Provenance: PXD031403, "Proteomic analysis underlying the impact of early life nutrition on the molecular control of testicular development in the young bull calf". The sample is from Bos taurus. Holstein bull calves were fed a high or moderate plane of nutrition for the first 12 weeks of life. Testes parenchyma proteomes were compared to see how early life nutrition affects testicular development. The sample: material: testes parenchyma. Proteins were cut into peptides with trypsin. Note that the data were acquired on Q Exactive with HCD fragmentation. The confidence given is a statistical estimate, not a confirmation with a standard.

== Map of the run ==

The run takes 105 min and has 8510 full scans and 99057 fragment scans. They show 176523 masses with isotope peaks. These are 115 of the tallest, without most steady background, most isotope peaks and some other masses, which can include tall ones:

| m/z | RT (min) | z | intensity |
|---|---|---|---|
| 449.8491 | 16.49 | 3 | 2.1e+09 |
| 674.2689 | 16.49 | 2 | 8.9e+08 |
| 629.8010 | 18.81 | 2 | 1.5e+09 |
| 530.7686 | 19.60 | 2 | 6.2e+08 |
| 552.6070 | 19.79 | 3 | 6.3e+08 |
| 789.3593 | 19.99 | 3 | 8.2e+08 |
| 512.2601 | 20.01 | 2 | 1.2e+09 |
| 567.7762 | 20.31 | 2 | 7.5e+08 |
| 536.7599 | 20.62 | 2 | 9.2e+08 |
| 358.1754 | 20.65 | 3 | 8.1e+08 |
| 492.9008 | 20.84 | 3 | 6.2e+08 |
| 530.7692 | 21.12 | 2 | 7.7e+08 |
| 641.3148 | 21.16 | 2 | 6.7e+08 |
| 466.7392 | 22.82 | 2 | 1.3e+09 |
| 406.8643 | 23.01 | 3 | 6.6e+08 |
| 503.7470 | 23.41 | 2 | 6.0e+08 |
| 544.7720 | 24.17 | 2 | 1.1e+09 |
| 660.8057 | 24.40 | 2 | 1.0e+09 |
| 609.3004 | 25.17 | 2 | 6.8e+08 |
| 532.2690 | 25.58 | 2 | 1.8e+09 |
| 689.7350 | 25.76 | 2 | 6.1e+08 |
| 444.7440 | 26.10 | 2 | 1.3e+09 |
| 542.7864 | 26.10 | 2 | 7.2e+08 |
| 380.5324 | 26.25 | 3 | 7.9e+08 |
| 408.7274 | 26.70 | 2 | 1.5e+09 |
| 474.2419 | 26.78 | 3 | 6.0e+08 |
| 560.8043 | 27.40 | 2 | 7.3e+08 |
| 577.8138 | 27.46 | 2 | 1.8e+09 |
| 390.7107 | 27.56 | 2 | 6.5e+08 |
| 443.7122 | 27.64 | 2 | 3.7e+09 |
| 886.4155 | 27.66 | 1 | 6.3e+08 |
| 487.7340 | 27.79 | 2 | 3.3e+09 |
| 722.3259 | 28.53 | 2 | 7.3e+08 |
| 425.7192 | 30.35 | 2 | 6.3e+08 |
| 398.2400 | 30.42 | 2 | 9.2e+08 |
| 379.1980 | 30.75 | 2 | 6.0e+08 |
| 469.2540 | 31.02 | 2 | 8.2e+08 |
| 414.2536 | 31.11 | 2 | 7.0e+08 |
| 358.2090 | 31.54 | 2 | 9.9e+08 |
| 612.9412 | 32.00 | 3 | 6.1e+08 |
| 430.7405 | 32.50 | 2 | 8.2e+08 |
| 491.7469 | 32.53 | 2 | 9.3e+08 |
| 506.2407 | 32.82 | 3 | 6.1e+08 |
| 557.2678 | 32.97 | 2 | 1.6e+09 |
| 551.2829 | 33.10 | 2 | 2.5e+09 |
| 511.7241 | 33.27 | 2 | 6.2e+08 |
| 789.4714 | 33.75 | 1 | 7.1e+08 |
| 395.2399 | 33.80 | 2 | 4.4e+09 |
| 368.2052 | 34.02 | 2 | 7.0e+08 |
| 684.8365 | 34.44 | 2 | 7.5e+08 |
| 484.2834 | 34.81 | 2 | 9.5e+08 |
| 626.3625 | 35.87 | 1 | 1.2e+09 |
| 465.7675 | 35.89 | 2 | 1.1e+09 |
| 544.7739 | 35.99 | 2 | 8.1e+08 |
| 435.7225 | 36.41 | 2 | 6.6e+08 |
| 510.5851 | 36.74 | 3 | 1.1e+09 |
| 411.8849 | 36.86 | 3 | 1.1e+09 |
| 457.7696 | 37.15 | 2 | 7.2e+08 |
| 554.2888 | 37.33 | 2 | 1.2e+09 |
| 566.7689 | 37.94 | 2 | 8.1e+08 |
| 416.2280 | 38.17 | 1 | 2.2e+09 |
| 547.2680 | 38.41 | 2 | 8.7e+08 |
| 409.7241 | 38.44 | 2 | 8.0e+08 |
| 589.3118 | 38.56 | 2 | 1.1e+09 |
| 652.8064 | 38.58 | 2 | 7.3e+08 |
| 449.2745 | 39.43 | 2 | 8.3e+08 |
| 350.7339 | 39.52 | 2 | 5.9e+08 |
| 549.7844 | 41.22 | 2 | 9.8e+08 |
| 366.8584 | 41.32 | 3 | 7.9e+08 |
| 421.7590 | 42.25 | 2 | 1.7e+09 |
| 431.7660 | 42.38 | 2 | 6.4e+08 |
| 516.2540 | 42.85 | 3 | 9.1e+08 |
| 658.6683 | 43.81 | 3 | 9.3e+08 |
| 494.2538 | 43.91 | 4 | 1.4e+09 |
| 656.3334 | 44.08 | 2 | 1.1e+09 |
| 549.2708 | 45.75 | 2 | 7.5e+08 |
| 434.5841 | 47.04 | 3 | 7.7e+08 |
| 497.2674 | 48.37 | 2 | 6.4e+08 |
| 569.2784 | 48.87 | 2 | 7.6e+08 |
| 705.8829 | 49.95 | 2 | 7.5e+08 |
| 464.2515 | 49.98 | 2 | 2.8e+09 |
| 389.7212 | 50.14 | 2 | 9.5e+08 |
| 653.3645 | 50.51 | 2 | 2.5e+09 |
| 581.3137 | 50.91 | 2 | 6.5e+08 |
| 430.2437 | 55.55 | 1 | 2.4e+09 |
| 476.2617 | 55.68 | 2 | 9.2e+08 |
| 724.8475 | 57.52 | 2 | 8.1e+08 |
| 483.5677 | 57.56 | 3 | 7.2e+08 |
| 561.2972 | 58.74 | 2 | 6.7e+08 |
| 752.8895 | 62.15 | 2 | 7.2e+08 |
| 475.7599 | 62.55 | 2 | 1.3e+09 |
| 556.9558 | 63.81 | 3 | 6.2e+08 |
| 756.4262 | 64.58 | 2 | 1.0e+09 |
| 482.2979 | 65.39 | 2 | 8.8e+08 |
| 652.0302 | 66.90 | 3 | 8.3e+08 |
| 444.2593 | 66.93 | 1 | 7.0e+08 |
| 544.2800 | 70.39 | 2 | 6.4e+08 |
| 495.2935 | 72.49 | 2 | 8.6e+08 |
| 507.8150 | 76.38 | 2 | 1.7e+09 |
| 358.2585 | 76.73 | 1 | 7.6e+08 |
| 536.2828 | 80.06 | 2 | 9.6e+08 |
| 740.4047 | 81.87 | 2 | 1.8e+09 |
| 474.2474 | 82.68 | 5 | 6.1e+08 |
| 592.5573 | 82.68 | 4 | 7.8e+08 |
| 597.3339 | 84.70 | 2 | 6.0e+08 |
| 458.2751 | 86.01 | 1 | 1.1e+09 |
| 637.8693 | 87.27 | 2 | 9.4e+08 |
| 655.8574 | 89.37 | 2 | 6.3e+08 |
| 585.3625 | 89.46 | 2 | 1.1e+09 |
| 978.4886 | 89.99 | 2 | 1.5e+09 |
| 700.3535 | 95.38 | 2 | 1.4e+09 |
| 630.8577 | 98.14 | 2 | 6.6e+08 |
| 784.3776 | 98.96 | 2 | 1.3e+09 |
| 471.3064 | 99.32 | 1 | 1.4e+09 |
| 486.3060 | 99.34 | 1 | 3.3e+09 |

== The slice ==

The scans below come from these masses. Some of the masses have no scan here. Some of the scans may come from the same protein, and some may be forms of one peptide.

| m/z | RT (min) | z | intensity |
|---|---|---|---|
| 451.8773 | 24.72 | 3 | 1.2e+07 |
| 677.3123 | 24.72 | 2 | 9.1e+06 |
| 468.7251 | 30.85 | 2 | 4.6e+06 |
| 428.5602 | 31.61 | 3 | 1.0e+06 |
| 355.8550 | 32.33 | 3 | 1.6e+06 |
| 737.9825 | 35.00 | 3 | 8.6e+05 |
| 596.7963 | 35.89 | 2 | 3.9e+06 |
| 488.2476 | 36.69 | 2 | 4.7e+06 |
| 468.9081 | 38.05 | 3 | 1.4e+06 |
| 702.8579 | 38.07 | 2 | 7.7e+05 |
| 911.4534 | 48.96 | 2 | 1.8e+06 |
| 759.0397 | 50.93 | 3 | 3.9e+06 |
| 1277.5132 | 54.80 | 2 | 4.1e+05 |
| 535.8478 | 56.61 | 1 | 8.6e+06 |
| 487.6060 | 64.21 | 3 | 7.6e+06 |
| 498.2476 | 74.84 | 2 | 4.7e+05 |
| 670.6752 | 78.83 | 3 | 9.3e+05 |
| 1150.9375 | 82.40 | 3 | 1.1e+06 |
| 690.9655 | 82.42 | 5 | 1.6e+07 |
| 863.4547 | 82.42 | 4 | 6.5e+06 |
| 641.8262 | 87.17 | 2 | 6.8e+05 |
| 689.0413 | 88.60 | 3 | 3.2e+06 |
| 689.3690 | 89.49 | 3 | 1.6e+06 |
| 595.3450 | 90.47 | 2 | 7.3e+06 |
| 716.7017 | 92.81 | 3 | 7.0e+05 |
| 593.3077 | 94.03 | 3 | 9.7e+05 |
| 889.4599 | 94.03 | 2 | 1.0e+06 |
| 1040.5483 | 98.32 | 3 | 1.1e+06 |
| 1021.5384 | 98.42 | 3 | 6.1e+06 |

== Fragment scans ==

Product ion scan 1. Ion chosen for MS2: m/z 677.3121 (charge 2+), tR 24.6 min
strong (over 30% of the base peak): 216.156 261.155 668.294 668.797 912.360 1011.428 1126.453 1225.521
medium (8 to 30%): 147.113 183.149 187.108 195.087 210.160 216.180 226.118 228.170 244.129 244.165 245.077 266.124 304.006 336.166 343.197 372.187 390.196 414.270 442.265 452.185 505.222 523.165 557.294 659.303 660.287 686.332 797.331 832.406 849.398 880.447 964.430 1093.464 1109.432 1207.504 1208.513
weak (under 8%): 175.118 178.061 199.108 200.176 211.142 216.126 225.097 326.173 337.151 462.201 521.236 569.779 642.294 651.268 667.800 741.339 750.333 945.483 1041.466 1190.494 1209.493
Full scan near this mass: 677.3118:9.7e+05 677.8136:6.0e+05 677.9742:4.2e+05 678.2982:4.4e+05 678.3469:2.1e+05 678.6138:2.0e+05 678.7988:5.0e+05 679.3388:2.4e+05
ID: KVDVDEYDENK
ID confidence: 99%
Also possible: n/a
From: a variant or close relative of Actin-related protein 2/3 complex subunit 5 (ARPC5, Q3SYX9)
Marked peaks: y1+ at 147.113 | a2+ at 200.176 | b2-H2O+ at 210.160 | b2-NH3+ at 211.142 | b2+ at 228.170 | y2-NH3+ at 244.129 | internal DE at 245.077 | y2+ at 261.155 | b3-NH3+ at 326.173 | b3+ at 343.197 | y3-H2O+ at 372.187 | y3+ at 390.196 | a4+ at 414.270 | b4+ at 442.265 | y4+ at 505.222 | internal DEYD at 523.165 | b5+ at 557.294 | y5-NH3+ at 651.268 | y5+ at 668.294 | precursor-NH3++ at 668.797 | b6+ at 686.332 | y6+ at 797.331 | b7+ at 849.398 | y7+ at 912.360 | b8+ at 964.430 | y8+ at 1011.428 | b9+ at 1093.464 | y9-NH3+ at 1109.432 | y9+ at 1126.453 | b10-NH3+ at 1190.494 | b10+ at 1207.504 | y10+ at 1225.521

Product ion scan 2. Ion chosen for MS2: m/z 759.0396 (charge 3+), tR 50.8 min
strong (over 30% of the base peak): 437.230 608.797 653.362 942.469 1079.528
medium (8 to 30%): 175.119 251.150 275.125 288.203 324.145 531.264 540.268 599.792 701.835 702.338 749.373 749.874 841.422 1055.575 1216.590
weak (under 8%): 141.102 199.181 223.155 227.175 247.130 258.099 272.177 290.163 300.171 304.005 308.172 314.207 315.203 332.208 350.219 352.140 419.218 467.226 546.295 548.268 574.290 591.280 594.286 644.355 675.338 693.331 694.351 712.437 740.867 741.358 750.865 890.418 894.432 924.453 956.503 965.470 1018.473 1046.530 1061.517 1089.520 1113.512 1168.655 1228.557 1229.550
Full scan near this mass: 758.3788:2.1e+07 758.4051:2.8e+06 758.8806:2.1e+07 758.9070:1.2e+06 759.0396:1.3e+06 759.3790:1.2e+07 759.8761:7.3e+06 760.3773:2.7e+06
ID: IWHHTFYNELRVAPEEHP
ID confidence: 50%
Also possible: n/a
From: Actin, cytoplasmic 2 (ACTG1, P63258) (or a close relative), if the peptide is right
Marked peaks: a2+ at 272.177 | b2+ at 300.171 | b3-H2O+ at 419.218 | b3+ at 437.230 | a4+ at 546.295 | b4+ at 574.290 | b5+ at 675.338 | b11-NH3++ at 740.867 | b11++ at 749.373 | b11++ isotope at 749.874 | b9+ at 1228.557

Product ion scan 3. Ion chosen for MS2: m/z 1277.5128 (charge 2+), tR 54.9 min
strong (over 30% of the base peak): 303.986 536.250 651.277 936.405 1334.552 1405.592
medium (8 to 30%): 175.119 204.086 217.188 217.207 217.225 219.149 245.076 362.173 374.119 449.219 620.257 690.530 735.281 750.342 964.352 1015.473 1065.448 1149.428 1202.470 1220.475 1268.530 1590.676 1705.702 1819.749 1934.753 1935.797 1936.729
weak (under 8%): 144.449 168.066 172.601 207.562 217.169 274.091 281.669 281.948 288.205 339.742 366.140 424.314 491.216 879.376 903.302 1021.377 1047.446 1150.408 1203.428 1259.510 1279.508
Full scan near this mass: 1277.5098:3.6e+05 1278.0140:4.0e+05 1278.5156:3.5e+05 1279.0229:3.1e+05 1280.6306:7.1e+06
ID: no peptide assigned

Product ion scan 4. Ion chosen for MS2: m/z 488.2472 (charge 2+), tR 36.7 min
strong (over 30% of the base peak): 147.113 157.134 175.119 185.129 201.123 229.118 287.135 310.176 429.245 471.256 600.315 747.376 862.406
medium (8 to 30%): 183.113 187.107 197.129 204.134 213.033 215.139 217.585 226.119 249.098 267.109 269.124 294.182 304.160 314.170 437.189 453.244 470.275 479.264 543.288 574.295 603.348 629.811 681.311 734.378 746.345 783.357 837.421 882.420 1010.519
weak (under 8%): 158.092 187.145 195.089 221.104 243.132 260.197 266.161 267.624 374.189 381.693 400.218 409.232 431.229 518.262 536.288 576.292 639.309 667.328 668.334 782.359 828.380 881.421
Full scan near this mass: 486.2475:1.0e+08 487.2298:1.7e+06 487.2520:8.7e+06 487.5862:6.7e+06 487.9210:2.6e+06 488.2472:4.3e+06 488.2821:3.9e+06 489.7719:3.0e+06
ID: LDFGNPQGK
ID confidence: 99%
Also possible: n/a
From: Gamma-glutamylcyclotransferase (GGCT, Q32LE4)
Marked peaks: y1+ at 147.113 | y2-NH3+ at 187.107 | a2+ at 201.123 | y2+ at 204.134 | b2+ at 229.118 | internal GNP at 269.124 | y7++ at 374.189 | y4+ at 429.245 | y5+ at 543.288 | y6+ at 600.315 | y7+ at 747.376 | y8+ at 862.406
Looks chimeric with: ALEHKVDLEDYK (3+), giving b2+ at 185.129 | y2+ at 310.176 | b3+ at 314.170 | y5+ at 667.328 | y6+ at 782.359 | y7+ at 881.421

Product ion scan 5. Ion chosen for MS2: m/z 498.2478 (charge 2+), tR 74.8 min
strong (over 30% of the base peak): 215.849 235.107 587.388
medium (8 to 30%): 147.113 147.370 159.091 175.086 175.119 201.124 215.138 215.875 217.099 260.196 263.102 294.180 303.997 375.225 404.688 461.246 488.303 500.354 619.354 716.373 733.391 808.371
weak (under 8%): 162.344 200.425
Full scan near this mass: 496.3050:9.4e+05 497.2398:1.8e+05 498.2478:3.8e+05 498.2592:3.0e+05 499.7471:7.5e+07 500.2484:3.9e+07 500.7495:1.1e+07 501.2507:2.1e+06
ID: DFNMIDLK
ID confidence: 99%
Also possible: n/a
From: DNA-directed RNA polymerase subunit (POLR1A, E1BIX2)
Marked peaks: y1+ at 147.113 | a2+ at 235.107 | y2+ at 260.196 | b2+ at 263.102 | y3+ at 375.225 | y4+ at 488.303 | y5+ at 619.354 | y6-NH3+ at 716.373 | y6+ at 733.391

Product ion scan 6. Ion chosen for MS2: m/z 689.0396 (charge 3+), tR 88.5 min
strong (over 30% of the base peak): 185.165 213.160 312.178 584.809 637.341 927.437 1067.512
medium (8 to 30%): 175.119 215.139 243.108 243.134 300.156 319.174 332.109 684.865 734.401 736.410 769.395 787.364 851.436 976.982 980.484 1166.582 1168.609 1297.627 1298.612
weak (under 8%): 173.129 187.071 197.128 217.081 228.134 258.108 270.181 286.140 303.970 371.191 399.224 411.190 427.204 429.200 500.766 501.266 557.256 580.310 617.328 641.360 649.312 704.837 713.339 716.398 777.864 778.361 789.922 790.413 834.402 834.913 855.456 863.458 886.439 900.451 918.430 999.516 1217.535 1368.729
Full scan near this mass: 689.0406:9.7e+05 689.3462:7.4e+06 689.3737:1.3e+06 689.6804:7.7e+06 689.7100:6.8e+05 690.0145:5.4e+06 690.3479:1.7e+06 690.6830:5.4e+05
ID: ELLNQVSIPAHFVALNGDK
ID confidence: 99%
Also possible: n/a
From: Complement C2 (C2, Q3SYW2)
Marked peaks: a2+ at 215.139 | b2+ at 243.134 | y6-H2O++ at 300.156 | y9++ at 500.766 | y9++ isotope at 501.266 | b5-H2O+ at 580.310 | y11++ at 584.809 | y6+ at 617.328 | y12++ at 641.360 | y13++ at 684.865 | y7+ at 716.398 | y14++ at 734.401 | y15-NH3++ at 789.922 | y16++ at 855.456 | y8+ at 863.458 | y11+ at 1168.609 | y13+ at 1368.729
Looks chimeric with: IVGELEQMVSEDVPLDHR (3+), giving y1+ at 175.119 | b2+ at 213.160 | b3+ at 270.181 | y2+ at 312.178 | b4+ at 399.224 | y3+ at 427.204 | y5+ at 637.341 | y6+ at 736.410 | y7+ at 851.436 | b8+ at 900.451 | y8+ at 980.484 | b9+ at 999.516 | y9+ at 1067.512 | y10+ at 1166.582 | y11+ at 1297.627

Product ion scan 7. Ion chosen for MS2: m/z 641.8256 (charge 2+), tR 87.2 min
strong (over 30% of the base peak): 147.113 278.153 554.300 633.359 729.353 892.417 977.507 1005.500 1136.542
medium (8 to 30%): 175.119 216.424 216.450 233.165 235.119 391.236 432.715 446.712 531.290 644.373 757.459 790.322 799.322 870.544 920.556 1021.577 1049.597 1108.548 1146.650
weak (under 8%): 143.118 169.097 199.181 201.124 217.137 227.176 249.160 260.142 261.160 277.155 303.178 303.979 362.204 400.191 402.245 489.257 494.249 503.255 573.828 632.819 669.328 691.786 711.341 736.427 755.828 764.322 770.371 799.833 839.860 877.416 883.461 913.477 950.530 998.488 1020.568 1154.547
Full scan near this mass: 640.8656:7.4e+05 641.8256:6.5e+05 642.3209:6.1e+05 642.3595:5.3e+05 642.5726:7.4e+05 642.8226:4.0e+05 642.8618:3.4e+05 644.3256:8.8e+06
ID: AGRDLTDYLMK
ID confidence: 99%
Also possible: n/a
From: Actin, cytoplasmic 2 (ACTG1, P63258) (or a close relative)
Marked peaks: y1+ at 147.113 | internal YL-CO at 249.160 | y2-H2O+ at 260.142 | internal YL at 277.155 | y2+ at 278.153 | y3+ at 391.236 | b4+ at 400.191 | b8++ at 446.712 | b9-H2O++ at 494.249 | b9++ at 503.255 | y4+ at 554.300 | precursor-H2O++ at 632.819 | y5+ at 669.328 | b7-H2O+ at 711.341 | b7+ at 729.353 | y6+ at 770.371 | y7+ at 883.461 | b8+ at 892.417 | a9+ at 977.507 | y8+ at 998.488 | b9+ at 1005.500 | a10+ at 1108.548 | b10+ at 1136.542

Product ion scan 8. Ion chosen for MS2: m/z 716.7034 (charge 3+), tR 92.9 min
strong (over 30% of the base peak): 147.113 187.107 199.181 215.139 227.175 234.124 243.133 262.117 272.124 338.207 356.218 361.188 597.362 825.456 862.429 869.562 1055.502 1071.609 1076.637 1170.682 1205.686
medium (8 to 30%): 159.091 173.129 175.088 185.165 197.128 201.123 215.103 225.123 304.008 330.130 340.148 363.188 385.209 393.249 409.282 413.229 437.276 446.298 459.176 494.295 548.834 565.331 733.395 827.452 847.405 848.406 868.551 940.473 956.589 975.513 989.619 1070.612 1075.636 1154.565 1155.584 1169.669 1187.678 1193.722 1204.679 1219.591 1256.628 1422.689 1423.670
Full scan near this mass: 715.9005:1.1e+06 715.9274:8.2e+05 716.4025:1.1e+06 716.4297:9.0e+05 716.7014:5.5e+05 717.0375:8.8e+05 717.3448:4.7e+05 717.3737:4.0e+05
ID: EILVGDVGQT(-h2o)VDDPYATFVK
ID confidence: 60%
Also possible: EILVGD(-h2o)VGQTVDDPYATFVK [25%]
From: Cofilin-1 (CFL1, Q5E9F7)
Marked peaks (top candidate): y1+ at 147.113 | y3++ at 197.128 | a2+ at 215.139 | b2-H2O+ at 225.123 | b2+ at 243.133 | internal VGD at 272.124 | internal VDD at 330.130 | b3-H2O+ at 338.207 | b3+ at 356.218 | internal LVGD at 385.209 | y3+ at 393.249 | y7++ at 413.229 | b4-H2O+ at 437.276 | y4+ at 494.295 | y5+ at 565.331 | y7+ at 825.456 | y16++ at 847.405 | y8+ at 940.473 | y9+ at 1055.502 | y10+ at 1154.565 | y11-H2O+ at 1219.591 | y13+ at 1422.689

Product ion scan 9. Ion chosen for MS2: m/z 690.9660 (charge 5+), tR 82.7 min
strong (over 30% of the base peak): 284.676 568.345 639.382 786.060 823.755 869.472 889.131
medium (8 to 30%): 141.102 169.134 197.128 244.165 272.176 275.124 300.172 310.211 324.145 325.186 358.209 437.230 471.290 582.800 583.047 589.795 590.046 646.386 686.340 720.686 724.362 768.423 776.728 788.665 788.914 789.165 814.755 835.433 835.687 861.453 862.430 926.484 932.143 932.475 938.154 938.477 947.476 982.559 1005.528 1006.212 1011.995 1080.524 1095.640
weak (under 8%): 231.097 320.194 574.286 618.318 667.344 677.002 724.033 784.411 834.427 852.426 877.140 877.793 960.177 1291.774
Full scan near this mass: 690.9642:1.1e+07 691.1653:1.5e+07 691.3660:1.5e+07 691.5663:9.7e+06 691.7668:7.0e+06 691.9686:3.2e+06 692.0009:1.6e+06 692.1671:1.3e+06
ID: IWHHTFYNELRVAPEEHPVLLTEAPLNPK
ID confidence: 99%
Also possible: n/a
From: Actin, cytoplasmic 2 (ACTG1, P63258) (or a close relative)
Marked peaks: internal PV-CO at 169.134 | internal PV at 197.128 | internal TE at 231.097 | y2+ at 244.165 | a2+ at 272.176 | internal HH at 275.124 | y5++ at 284.676 | b2+ at 300.172 | internal PVL at 310.211 | y6++ at 320.194 | internal WH at 324.145 | internal PLN at 325.186 | y3+ at 358.209 | b3+ at 437.230 | y4+ at 471.290 | y5+ at 568.345 | b4+ at 574.286 | y6+ at 639.382 | y12++ at 646.386 | b17+++ at 720.686 | y7+ at 768.423 | b19+++ at 786.060 | b20+++ at 823.755 | b13++ at 834.427 | b21+++ at 861.453 | y8+ at 869.472 | y23+++ at 877.140 | b23+++ at 938.154 | b15-H2O++ at 938.477 | b15++ at 947.476 | y9+ at 982.559 | y26+++ at 1005.528 | b16++ at 1011.995 | b17++ at 1080.524 | y10+ at 1095.640 | y12+ at 1291.774

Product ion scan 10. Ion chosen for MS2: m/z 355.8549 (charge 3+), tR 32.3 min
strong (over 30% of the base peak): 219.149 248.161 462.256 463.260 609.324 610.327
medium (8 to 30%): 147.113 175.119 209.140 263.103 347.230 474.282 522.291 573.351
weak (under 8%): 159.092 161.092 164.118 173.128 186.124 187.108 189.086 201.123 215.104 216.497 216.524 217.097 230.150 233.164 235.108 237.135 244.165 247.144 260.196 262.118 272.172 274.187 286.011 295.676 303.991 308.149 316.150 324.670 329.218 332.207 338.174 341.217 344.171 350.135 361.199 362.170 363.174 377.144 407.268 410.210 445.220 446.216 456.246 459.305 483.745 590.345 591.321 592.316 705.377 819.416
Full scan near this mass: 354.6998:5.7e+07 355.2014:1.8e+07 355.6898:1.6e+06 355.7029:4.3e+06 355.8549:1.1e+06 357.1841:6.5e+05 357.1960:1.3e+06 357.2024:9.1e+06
ID: VFNDMK(cam)VR
ID confidence: 75%
Also possible: n/a
From: Cofilin-1 (CFL1, Q5E9F7) (or a close relative), if the peptide is right
Marked peaks: y1+ at 175.119 | a2+ at 219.149 | b2+ at 247.144 | y2+ at 274.187 | y4++ at 295.676 | y6++ at 410.210 | y3+ at 459.305 | y7++ at 483.745 | y4+ at 590.345 | y5+ at 705.377 | y6+ at 819.416

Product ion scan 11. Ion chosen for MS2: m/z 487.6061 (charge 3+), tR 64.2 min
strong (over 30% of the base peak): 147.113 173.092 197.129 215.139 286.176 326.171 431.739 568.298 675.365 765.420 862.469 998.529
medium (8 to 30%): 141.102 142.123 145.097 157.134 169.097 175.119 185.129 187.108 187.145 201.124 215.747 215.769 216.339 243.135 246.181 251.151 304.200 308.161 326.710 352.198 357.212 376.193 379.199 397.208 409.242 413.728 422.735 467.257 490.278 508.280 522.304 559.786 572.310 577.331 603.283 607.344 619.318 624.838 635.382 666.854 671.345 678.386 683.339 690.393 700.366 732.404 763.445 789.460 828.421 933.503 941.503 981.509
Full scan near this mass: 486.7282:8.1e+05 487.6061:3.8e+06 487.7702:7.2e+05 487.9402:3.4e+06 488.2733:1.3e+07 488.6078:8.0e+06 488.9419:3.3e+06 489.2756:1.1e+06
ID: EITALAPSTMK(cm)IK
ID confidence: 70%
Also possible: n/a
From: Actin, cytoplasmic 2 (ACTG1, P63258) (or a close relative), if the peptide is right
Marked peaks: y1+ at 147.113 | a2+ at 215.139 | b2+ at 243.135 | internal ITA at 286.176 | b3-H2O+ at 326.171 | internal TALA at 357.212 | b4-H2O+ at 397.208 | y7-H2O++ at 422.735 | y7++ at 431.739 | y8++ at 467.257 | internal PSTMK(cm) at 603.283 | y5+ at 678.386 | y6+ at 765.420 | y7+ at 862.469 | y8+ at 933.503

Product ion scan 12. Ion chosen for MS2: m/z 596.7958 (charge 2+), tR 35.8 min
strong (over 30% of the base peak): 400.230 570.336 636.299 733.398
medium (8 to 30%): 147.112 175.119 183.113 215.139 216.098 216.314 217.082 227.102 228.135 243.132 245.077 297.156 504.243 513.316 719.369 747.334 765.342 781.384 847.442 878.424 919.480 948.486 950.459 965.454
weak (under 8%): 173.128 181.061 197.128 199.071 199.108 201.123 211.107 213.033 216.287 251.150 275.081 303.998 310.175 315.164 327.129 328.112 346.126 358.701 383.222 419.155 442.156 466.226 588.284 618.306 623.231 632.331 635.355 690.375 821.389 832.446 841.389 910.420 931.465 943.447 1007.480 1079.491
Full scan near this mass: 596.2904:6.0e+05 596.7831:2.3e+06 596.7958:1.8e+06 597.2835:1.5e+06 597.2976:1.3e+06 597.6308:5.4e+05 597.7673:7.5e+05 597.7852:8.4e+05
ID: LNSIEPNDYK
ID confidence: 99%
Also possible: n/a
From: Gamma-glutamylcyclotransferase (GGCT, Q32LE4)
Marked peaks: y1+ at 147.112 | b2-NH3+ at 211.107 | b2+ at 228.135 | b3-H2O+ at 297.156 | y2+ at 310.175 | b3+ at 315.164 | internal PND at 327.129 | precursor-NH3++ at 588.284 | y5+ at 636.299 | y6-H2O+ at 747.334 | y6+ at 765.342 | y7+ at 878.424 | y8+ at 965.454 | y9+ at 1079.491
Looks chimeric with: DETNYGIPQR (2+), giving y1+ at 175.119 | b2+ at 245.077 | b3+ at 346.126 | y3+ at 400.230 | y4+ at 513.316 | y5+ at 570.336 | b5+ at 623.231 | y6+ at 733.398 | y7+ at 847.442 | y8+ at 948.486

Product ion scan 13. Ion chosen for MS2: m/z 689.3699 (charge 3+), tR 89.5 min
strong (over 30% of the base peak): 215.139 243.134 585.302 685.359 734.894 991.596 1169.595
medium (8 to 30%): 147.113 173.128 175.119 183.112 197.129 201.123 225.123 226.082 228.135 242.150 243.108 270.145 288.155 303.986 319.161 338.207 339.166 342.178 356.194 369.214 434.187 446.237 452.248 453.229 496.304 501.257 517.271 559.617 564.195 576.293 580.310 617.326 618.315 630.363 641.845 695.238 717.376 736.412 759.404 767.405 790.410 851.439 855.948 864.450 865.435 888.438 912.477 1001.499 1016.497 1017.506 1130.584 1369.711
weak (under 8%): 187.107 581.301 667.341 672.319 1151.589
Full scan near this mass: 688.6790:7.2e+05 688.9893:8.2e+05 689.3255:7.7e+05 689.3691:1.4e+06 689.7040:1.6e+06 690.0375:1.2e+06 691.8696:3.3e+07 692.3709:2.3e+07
Relative to scan 6, the neutral mass is about 0.99 Da heavier. The peaks in common include scan 6's b2+. Shifted by that mass, divided by the ion's charge: scan 6's y6+ to 618.315, y7+ to 717.376, y8+ to 864.450, y9++ to 501.257, y11+ to 1169.595.
ID: ELLNQVSIPAHFVALN(deam)GDK
ID confidence: 99%
Also possible: n/a
From: Complement C2 (C2, Q3SYW2)
Marked peaks: y1+ at 147.113 | internal SI-CO at 173.128 | internal SI-H2O at 183.112 | internal VS at 187.107 | internal SI at 201.123 | a2+ at 215.139 | b2-H2O+ at 225.123 | internal LN at 228.135 | internal NQ at 243.108 | b2+ at 243.134 | y3+ at 319.161 | b3-H2O+ at 338.207 | internal NQV at 342.178 | internal LNQ at 356.194 | internal SIPA at 369.214 | y4+ at 434.187 | b4-H2O+ at 452.248 | b4-NH3+ at 453.229 | y9++ at 501.257 | y11-H2O++ at 576.293 | b5-H2O+ at 580.310 | b5-NH3+ at 581.301 | y11++ at 585.302 | y6+ at 618.315 | y12++ at 641.845 | y13++ at 685.359 | y7+ at 717.376 | y14++ at 734.894 | y15-NH3++ at 790.410 | y16++ at 855.948 | y8+ at 864.450 | y17++ at 912.477 | y9+ at 1001.499 | y11-H2O+ at 1151.589 | y11+ at 1169.595 | y13+ at 1369.711

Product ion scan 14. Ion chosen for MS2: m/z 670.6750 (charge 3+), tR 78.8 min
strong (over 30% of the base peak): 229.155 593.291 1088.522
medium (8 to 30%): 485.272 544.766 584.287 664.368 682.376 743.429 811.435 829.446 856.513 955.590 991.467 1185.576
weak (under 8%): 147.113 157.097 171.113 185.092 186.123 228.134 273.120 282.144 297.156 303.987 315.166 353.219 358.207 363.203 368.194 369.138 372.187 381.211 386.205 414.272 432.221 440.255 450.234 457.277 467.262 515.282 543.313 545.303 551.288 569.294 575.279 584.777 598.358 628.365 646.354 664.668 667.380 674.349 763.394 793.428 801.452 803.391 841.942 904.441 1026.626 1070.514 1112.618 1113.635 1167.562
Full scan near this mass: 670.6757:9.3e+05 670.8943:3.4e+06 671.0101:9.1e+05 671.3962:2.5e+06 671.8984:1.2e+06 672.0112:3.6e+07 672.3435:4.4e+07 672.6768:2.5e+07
ID: QEQVTAAVAHALEQQMQK
ID confidence: 60%
Also possible: n/a
From: Calcium homeostasis endoplasmic reticulum protein (CHERP, A8E648), if the peptide is right
Marked peaks: y1+ at 147.113 | b3-NH3+ at 369.138 | precursor-H2O+++ at 664.668 | y14++ at 763.394 | y7+ at 904.441
Looks chimeric with: LGGSAVISLEGKPL (2+), giving b2+ at 171.113 | b3+ at 228.134 | y2+ at 229.155 | b4+ at 315.166 | b5+ at 386.205 | y4+ at 414.272 | b6+ at 485.272 | y5+ at 543.313 | b7+ at 598.358 | y7+ at 743.429 | y8+ at 856.513 | y10+ at 1026.626

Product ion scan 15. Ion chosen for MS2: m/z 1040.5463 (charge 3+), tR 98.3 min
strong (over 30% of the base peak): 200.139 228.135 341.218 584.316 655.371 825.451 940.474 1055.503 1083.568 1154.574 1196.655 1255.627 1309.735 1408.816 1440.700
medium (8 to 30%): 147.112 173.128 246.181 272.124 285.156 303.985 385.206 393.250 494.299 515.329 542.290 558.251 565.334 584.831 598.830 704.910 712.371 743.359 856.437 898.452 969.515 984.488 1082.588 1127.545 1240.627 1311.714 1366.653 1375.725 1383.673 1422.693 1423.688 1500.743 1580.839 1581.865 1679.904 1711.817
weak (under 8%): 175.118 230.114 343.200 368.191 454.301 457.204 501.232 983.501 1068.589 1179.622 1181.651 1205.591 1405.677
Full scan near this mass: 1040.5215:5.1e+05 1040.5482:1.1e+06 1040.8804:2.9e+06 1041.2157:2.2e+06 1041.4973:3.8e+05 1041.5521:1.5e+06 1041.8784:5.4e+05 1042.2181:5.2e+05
ID: NIILEEGK(cam)EILVGDVGQTVDDPYATFVK
ID confidence: 60%
Also possible: NIILE(cam)EGKEILVGDVGQTVDDPYATFVK [10%]
From: Cofilin-1 (CFL1, Q5E9F7), if the peptide is right
Marked peaks (top candidate): y1+ at 147.112 | a2+ at 200.139 | b2+ at 228.135 | internal QT at 230.114 | y2+ at 246.181 | internal VGD at 272.124 | internal VGQ at 285.156 | b3+ at 341.218 | internal LVGD at 385.206 | y3+ at 393.250 | b4+ at 454.301 | y4+ at 494.299 | internal EEGK(cam) at 501.232 | b9++ at 542.290 | y5+ at 565.334 | b10++ at 598.830 | b11++ at 655.371 | b12++ at 704.910 | y7+ at 825.451 | y8+ at 940.474 | y9+ at 1055.503 | b9+ at 1083.568 | y10+ at 1154.574 | b10-NH3+ at 1179.622 | b10+ at 1196.655 | y11+ at 1255.627 | b11+ at 1309.735 | y12-NH3+ at 1366.653 | y12+ at 1383.673 | b12+ at 1408.816 | y13-H2O+ at 1422.693 | y13-H2O+ isotope at 1423.688 | y13+ at 1440.700 | b14+ at 1580.839 | y16+ at 1711.817

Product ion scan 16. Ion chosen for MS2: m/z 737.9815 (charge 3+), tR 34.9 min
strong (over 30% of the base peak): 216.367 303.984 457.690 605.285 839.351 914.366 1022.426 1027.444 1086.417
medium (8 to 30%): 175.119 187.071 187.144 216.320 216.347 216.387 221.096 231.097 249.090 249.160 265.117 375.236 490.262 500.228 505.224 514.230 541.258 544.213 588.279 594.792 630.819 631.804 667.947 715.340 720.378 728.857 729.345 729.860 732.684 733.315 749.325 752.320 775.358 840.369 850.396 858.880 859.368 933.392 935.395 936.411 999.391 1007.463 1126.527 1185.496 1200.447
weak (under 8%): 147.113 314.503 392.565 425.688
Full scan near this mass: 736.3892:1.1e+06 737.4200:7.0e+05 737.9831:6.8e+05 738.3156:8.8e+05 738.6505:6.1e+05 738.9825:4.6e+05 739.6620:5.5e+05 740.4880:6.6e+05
ID: M(ox)TVDEHGQLVSC(cam)SM(ox)DDTVR
ID confidence: 99%
Also possible: n/a
From: WD repeat-containing protein 1 (WDR1, Q2KJH4)
Marked peaks: y1+ at 175.119 | a2+ at 221.096 | b2+ at 249.090 | y3+ at 375.236 | b8++ at 457.690 | y4+ at 490.262 | b9-H2O++ at 505.224 | b9++ at 514.230 | y5+ at 605.285 | y13-H2O++ at 733.315 | y6+ at 752.320 | y7-CH4SO+ at 775.358 | y7+ at 839.351 | b8+ at 914.366 | y8+ at 999.391 | y9-CH4SO+ at 1022.426 | b9+ at 1027.444 | y9+ at 1086.417 | b10+ at 1126.527 | y10+ at 1185.496

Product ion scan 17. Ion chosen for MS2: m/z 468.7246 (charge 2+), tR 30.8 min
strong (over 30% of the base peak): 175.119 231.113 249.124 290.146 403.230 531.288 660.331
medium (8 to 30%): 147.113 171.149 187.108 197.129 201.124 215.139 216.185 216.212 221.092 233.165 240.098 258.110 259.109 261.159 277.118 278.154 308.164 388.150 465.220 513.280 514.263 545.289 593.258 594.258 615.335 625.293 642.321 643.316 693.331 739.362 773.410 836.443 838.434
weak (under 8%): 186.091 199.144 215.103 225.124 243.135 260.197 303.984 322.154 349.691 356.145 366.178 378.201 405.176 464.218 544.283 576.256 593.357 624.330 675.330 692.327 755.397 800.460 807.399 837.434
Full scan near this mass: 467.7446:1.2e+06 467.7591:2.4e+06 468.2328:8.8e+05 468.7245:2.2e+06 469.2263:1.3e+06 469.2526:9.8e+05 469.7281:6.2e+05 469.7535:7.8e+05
ID: EFEQIDR
ID confidence: 99%
Also possible: n/a
From: Tyrosine-protein phosphatase non-receptor type (PTPN1, A0AAA9TFV5)
Marked peaks: y1+ at 175.119 | internal EQ-H2O at 240.098 | a2+ at 249.124 | internal EQ at 258.110 | b2-H2O+ at 259.109 | b2+ at 277.118 | y2+ at 290.146 | y5-NH3++ at 322.154 | b3-H2O+ at 388.150 | y3+ at 403.230 | internal FEQ at 405.176 | y4-H2O+ at 513.280 | y4-NH3+ at 514.263 | y4+ at 531.288 | y5-H2O+ at 642.321 | y5+ at 660.331 | y6+ at 807.399

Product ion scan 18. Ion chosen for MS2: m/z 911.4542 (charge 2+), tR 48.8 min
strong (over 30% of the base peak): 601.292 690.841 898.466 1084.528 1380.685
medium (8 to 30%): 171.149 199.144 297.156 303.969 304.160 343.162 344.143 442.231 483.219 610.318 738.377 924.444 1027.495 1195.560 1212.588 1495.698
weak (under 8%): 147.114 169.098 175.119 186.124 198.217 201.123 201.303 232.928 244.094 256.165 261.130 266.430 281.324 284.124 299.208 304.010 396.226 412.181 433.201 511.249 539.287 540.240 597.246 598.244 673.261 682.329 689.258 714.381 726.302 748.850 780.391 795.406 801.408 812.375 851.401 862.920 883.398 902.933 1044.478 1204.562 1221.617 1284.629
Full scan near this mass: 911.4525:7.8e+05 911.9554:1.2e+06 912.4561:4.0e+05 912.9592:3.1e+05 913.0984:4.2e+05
ID: VVGADPAQGEPSLPAEER
ID confidence: 99%
Also possible: n/a
From: Tyrosine-protein phosphatase non-receptor type (PTPN1, A0AAA9TFV5)
Marked peaks: internal PA at 169.098 | a2+ at 171.149 | y1+ at 175.119 | b2+ at 199.144 | internal SL at 201.123 | internal GAD at 244.094 | b3+ at 256.165 | internal ADP at 284.124 | internal PAQ at 297.156 | y2+ at 304.160 | internal VGAD at 343.162 | internal DPAQ at 412.181 | y3+ at 433.201 | b5+ at 442.231 | internal PAQGE at 483.219 | b6+ at 539.287 | y5+ at 601.292 | b7+ at 610.318 | y13-NH3++ at 682.329 | y13++ at 690.841 | y6+ at 714.381 | b8+ at 738.377 | b9+ at 795.406 | y7+ at 801.408 | y16++ at 812.375 | y8+ at 898.466 | precursor-NH3++ at 902.933 | b10+ at 924.444 | y9+ at 1027.495 | y10+ at 1084.528 | y11-NH3+ at 1195.560 | b13-NH3+ at 1204.562 | y11+ at 1212.588 | b13+ at 1221.617 | y13+ at 1380.685 | y14+ at 1495.698

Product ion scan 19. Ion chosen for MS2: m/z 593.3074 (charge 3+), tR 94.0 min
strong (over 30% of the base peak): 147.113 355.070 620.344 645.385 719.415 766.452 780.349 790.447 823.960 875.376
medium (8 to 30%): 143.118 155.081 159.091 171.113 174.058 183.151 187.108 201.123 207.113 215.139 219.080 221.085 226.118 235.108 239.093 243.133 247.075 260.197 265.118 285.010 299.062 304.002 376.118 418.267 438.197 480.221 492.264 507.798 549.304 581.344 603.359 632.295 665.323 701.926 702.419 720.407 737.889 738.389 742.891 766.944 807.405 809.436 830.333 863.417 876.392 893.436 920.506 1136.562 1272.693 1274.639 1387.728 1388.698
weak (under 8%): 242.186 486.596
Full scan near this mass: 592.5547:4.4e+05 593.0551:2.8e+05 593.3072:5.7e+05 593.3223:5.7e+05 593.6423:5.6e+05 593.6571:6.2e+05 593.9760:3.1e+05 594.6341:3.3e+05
ID: LEEM(ox)INELAVAMTAVK
ID confidence: 99%
Also possible: n/a
From: RNP24 (TMED2, C3V9V7)
Marked peaks: y1+ at 147.113 | y4-NH3++ at 201.123 | a2+ at 215.139 | b2+ at 243.133 | y4+ at 418.267 | y5+ at 549.304 | y6+ at 620.344 | b5+ at 632.295 | y7+ at 719.415 | y8+ at 790.447 | b7+ at 875.376

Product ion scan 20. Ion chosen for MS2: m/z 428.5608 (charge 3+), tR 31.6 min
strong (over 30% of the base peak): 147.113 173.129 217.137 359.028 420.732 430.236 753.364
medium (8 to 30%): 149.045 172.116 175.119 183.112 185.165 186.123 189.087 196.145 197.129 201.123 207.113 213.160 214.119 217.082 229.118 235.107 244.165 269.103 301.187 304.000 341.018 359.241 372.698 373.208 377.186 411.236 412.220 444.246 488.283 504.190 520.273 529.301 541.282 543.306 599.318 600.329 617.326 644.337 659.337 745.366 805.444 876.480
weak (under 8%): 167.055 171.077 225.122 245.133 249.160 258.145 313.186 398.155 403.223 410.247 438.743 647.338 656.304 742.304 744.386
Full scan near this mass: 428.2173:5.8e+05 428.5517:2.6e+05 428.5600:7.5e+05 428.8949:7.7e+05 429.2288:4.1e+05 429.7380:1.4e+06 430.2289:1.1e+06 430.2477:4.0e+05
ID: MIYASSK(cam)DAIK
ID confidence: 35%
Also possible: n/a
From: Cofilin-1 (CFL1, Q5E9F7) (or a close relative), if the peptide is right
Marked peaks: y1+ at 147.113 | a2+ at 217.137 | b2+ at 245.133 | y7++ at 403.223 | y8-NH3++ at 430.236 | y8++ at 438.743 | y9++ at 520.273 | y7+ at 805.444 | y8+ at 876.480

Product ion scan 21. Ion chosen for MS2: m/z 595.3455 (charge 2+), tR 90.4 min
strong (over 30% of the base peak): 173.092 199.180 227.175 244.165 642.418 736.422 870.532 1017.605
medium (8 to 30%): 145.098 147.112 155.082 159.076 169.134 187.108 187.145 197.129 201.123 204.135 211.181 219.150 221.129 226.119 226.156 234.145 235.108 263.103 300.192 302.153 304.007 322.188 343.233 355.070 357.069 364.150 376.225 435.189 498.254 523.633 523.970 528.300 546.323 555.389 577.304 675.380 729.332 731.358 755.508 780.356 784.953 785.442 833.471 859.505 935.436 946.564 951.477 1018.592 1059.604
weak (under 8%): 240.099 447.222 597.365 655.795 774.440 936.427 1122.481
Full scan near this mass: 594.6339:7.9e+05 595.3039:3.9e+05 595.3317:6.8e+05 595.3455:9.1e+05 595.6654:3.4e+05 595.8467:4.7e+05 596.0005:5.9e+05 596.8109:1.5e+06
ID: ATFDISLVVPK
ID confidence: 99%
Also possible: n/a
From: Aminopeptidase (NPEPPS, E1BP91)
Marked peaks: a2+ at 145.098 | y1+ at 147.112 | b2-H2O+ at 155.082 | internal VP-CO at 169.134 | b2+ at 173.092 | internal VP at 197.129 | internal IS at 201.123 | y2-H2O+ at 226.156 | internal FD-CO at 235.108 | y2+ at 244.165 | internal FD at 263.103 | internal SLV at 300.192 | b3-H2O+ at 302.153 | y3+ at 343.233 | internal TFD at 364.150 | b4+ at 435.189 | y5+ at 555.389 | y6+ at 642.418 | y7+ at 755.508 | y8+ at 870.532 | y9+ at 1017.605

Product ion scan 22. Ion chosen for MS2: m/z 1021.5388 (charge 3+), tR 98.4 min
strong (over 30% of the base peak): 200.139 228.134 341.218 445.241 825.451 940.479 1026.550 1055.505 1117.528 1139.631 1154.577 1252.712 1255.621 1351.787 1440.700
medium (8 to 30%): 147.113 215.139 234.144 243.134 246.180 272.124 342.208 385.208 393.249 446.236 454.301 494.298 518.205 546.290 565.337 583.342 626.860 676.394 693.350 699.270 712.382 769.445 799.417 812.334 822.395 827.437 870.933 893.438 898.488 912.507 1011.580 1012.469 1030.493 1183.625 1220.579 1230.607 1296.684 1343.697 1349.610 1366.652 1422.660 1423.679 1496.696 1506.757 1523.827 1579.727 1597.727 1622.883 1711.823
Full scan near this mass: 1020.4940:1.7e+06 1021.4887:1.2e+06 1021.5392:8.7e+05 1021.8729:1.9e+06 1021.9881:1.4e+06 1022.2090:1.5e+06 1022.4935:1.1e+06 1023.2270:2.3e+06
ID: NIILEEGKEILVGDVGQTVDDPYATFVK
ID confidence: 99%
Also possible: n/a
From: Cofilin-1 (CFL1, Q5E9F7)
Marked peaks: y1+ at 147.113 | a2+ at 200.139 | internal LE-CO at 215.139 | b2+ at 228.134 | internal LE at 243.134 | y2+ at 246.180 | internal VGD at 272.124 | b3+ at 341.218 | internal LVGD at 385.208 | y3+ at 393.249 | b4+ at 454.301 | y4+ at 494.298 | y5+ at 565.337 | b5+ at 583.342 | b11++ at 626.860 | b12++ at 676.394 | b6+ at 712.382 | y7+ at 825.451 | y8+ at 940.479 | b9+ at 1026.550 | y9+ at 1055.505 | b10+ at 1139.631 | y10+ at 1154.577 | b11+ at 1252.712 | y11+ at 1255.621 | b12+ at 1351.787 | y12-NH3+ at 1366.652 | y13-NH3+ at 1423.679 | y13+ at 1440.700 | b14+ at 1523.827 | b15+ at 1622.883 | y16+ at 1711.823

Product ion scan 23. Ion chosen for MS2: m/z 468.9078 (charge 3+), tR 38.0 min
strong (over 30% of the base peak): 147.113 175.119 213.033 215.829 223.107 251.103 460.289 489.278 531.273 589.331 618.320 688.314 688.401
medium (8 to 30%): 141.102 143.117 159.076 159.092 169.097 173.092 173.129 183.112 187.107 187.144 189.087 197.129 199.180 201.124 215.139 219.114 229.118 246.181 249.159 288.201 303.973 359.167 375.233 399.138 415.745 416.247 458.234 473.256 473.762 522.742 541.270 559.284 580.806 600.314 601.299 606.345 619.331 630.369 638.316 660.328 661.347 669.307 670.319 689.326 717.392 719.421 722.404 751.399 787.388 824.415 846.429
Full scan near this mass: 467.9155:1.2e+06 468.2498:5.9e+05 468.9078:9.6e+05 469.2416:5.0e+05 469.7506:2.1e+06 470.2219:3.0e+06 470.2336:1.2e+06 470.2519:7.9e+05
ID: SRDVTEVENSLR
ID confidence: 99%
Also possible: n/a
From: Complement C2 (C2, Q3SYW2)
Marked peaks: y1+ at 175.119 | y2+ at 288.201 | b3+ at 359.167 | y3+ at 375.233 | b4+ at 458.234 | y4+ at 489.278 | b5-H2O+ at 541.270 | b5+ at 559.284 | y5-H2O+ at 600.314 | y5-NH3+ at 601.299 | y5+ at 618.320 | a6+ at 660.328 | b6-H2O+ at 670.319 | b6+ at 688.314 | y6+ at 717.392 | b7+ at 787.388 | y7+ at 846.429

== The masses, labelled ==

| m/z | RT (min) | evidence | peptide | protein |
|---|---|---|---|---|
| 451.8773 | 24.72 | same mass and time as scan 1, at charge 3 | KVDVDEYDENK | a variant or close relative of ARPC5 |
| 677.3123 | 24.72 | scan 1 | KVDVDEYDENK | a variant or close relative of ARPC5 |
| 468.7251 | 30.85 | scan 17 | EFEQIDR | PTPN1 |
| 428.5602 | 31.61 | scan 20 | MIYASSK(cam)DAIK (only a guess) | CFL1 (or a close relative), if the peptide is right |
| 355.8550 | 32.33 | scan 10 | VFNDMK(cam)VR (uncertain) | CFL1 (or a close relative), if the peptide is right |
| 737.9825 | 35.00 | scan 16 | M(ox)TVDEHGQLVSC(cam)SM(ox)DDTVR | WDR1 |
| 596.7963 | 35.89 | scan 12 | LNSIEPNDYK | GGCT |
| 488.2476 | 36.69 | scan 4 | LDFGNPQGK | GGCT |
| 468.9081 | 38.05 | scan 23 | SRDVTEVENSLR | C2 |
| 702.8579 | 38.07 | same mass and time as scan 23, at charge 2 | SRDVTEVENSLR | C2 |
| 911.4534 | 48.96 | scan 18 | VVGADPAQGEPSLPAEER | PTPN1 |
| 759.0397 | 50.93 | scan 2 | IWHHTFYNELRVAPEEHP (uncertain) | ACTG1 (or a close relative), if the peptide is right |
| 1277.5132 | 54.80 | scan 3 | unknown | - |
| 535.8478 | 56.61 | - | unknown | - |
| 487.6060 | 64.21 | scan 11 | EITALAPSTMK(cm)IK (uncertain) | ACTG1 (or a close relative), if the peptide is right |
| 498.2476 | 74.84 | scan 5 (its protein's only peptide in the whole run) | DFNMIDLK | POLR1A (rests on one peptide) |
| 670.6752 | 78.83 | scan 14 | QEQVTAAVAHALEQQMQK (uncertain) | CHERP, if the peptide is right |
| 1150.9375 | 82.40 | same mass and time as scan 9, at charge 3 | IWHHTFYNELRVAPEEHPVLLTEAPLNPK | ACTG1 (or a close relative) |
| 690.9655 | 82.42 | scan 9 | IWHHTFYNELRVAPEEHPVLLTEAPLNPK | ACTG1 (or a close relative) |
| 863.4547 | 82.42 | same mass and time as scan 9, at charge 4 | IWHHTFYNELRVAPEEHPVLLTEAPLNPK | ACTG1 (or a close relative) |
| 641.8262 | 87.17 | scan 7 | AGRDLTDYLMK | ACTG1 (or a close relative) |
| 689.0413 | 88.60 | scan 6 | ELLNQVSIPAHFVALNGDK | C2 |
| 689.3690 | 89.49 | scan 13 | ELLNQVSIPAHFVALN(deam)GDK | C2 |
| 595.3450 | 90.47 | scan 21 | ATFDISLVVPK | NPEPPS |
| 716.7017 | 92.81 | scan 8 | EILVGDVGQT(-h2o)VDDPYATFVK (site uncertain) | CFL1 |
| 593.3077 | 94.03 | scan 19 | LEEM(ox)INELAVAMTAVK | TMED2 |
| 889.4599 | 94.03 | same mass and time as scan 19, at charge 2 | LEEM(ox)INELAVAMTAVK | TMED2 |
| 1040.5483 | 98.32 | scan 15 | NIILEEGK(cam)EILVGDVGQTVDDPYATFVK (uncertain) | CFL1, if the peptide is right |
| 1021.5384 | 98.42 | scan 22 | NIILEEGKEILVGDVGQTVDDPYATFVK | CFL1 |

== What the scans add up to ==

- Scans 4 and 12: 2 peptides of Gamma-glutamylcyclotransferase (GGCT, Q32LE4). These scans cover residues 51-59 and 160-169 of its 188 residues.
- Scans 6, 13 and 23: 2 peptides of Complement C2 (C2, Q3SYW2). These scans cover residues 314-325 and 607-625 of its 750 residues.
- Scans 7 and 9: 2 peptides of Actin, cytoplasmic 2 (ACTG1, P63258). These scans cover residues 85-113 and 181-191 of its 375 residues. Each could also come from a close relative. Scans 2 and 11 may belong here too.
- Scans 8 and 22: 2 peptides of Cofilin-1 (CFL1, Q5E9F7). These scans cover residues 46-73 of its 166 residues. Scans 10, 15 and 20 may belong here too.
- Scans 17 and 18: 2 peptides of Tyrosine-protein phosphatase non-receptor type (PTPN1, A0AAA9TFV5). These scans cover residues 6-12 and 375-392 of its 429 residues.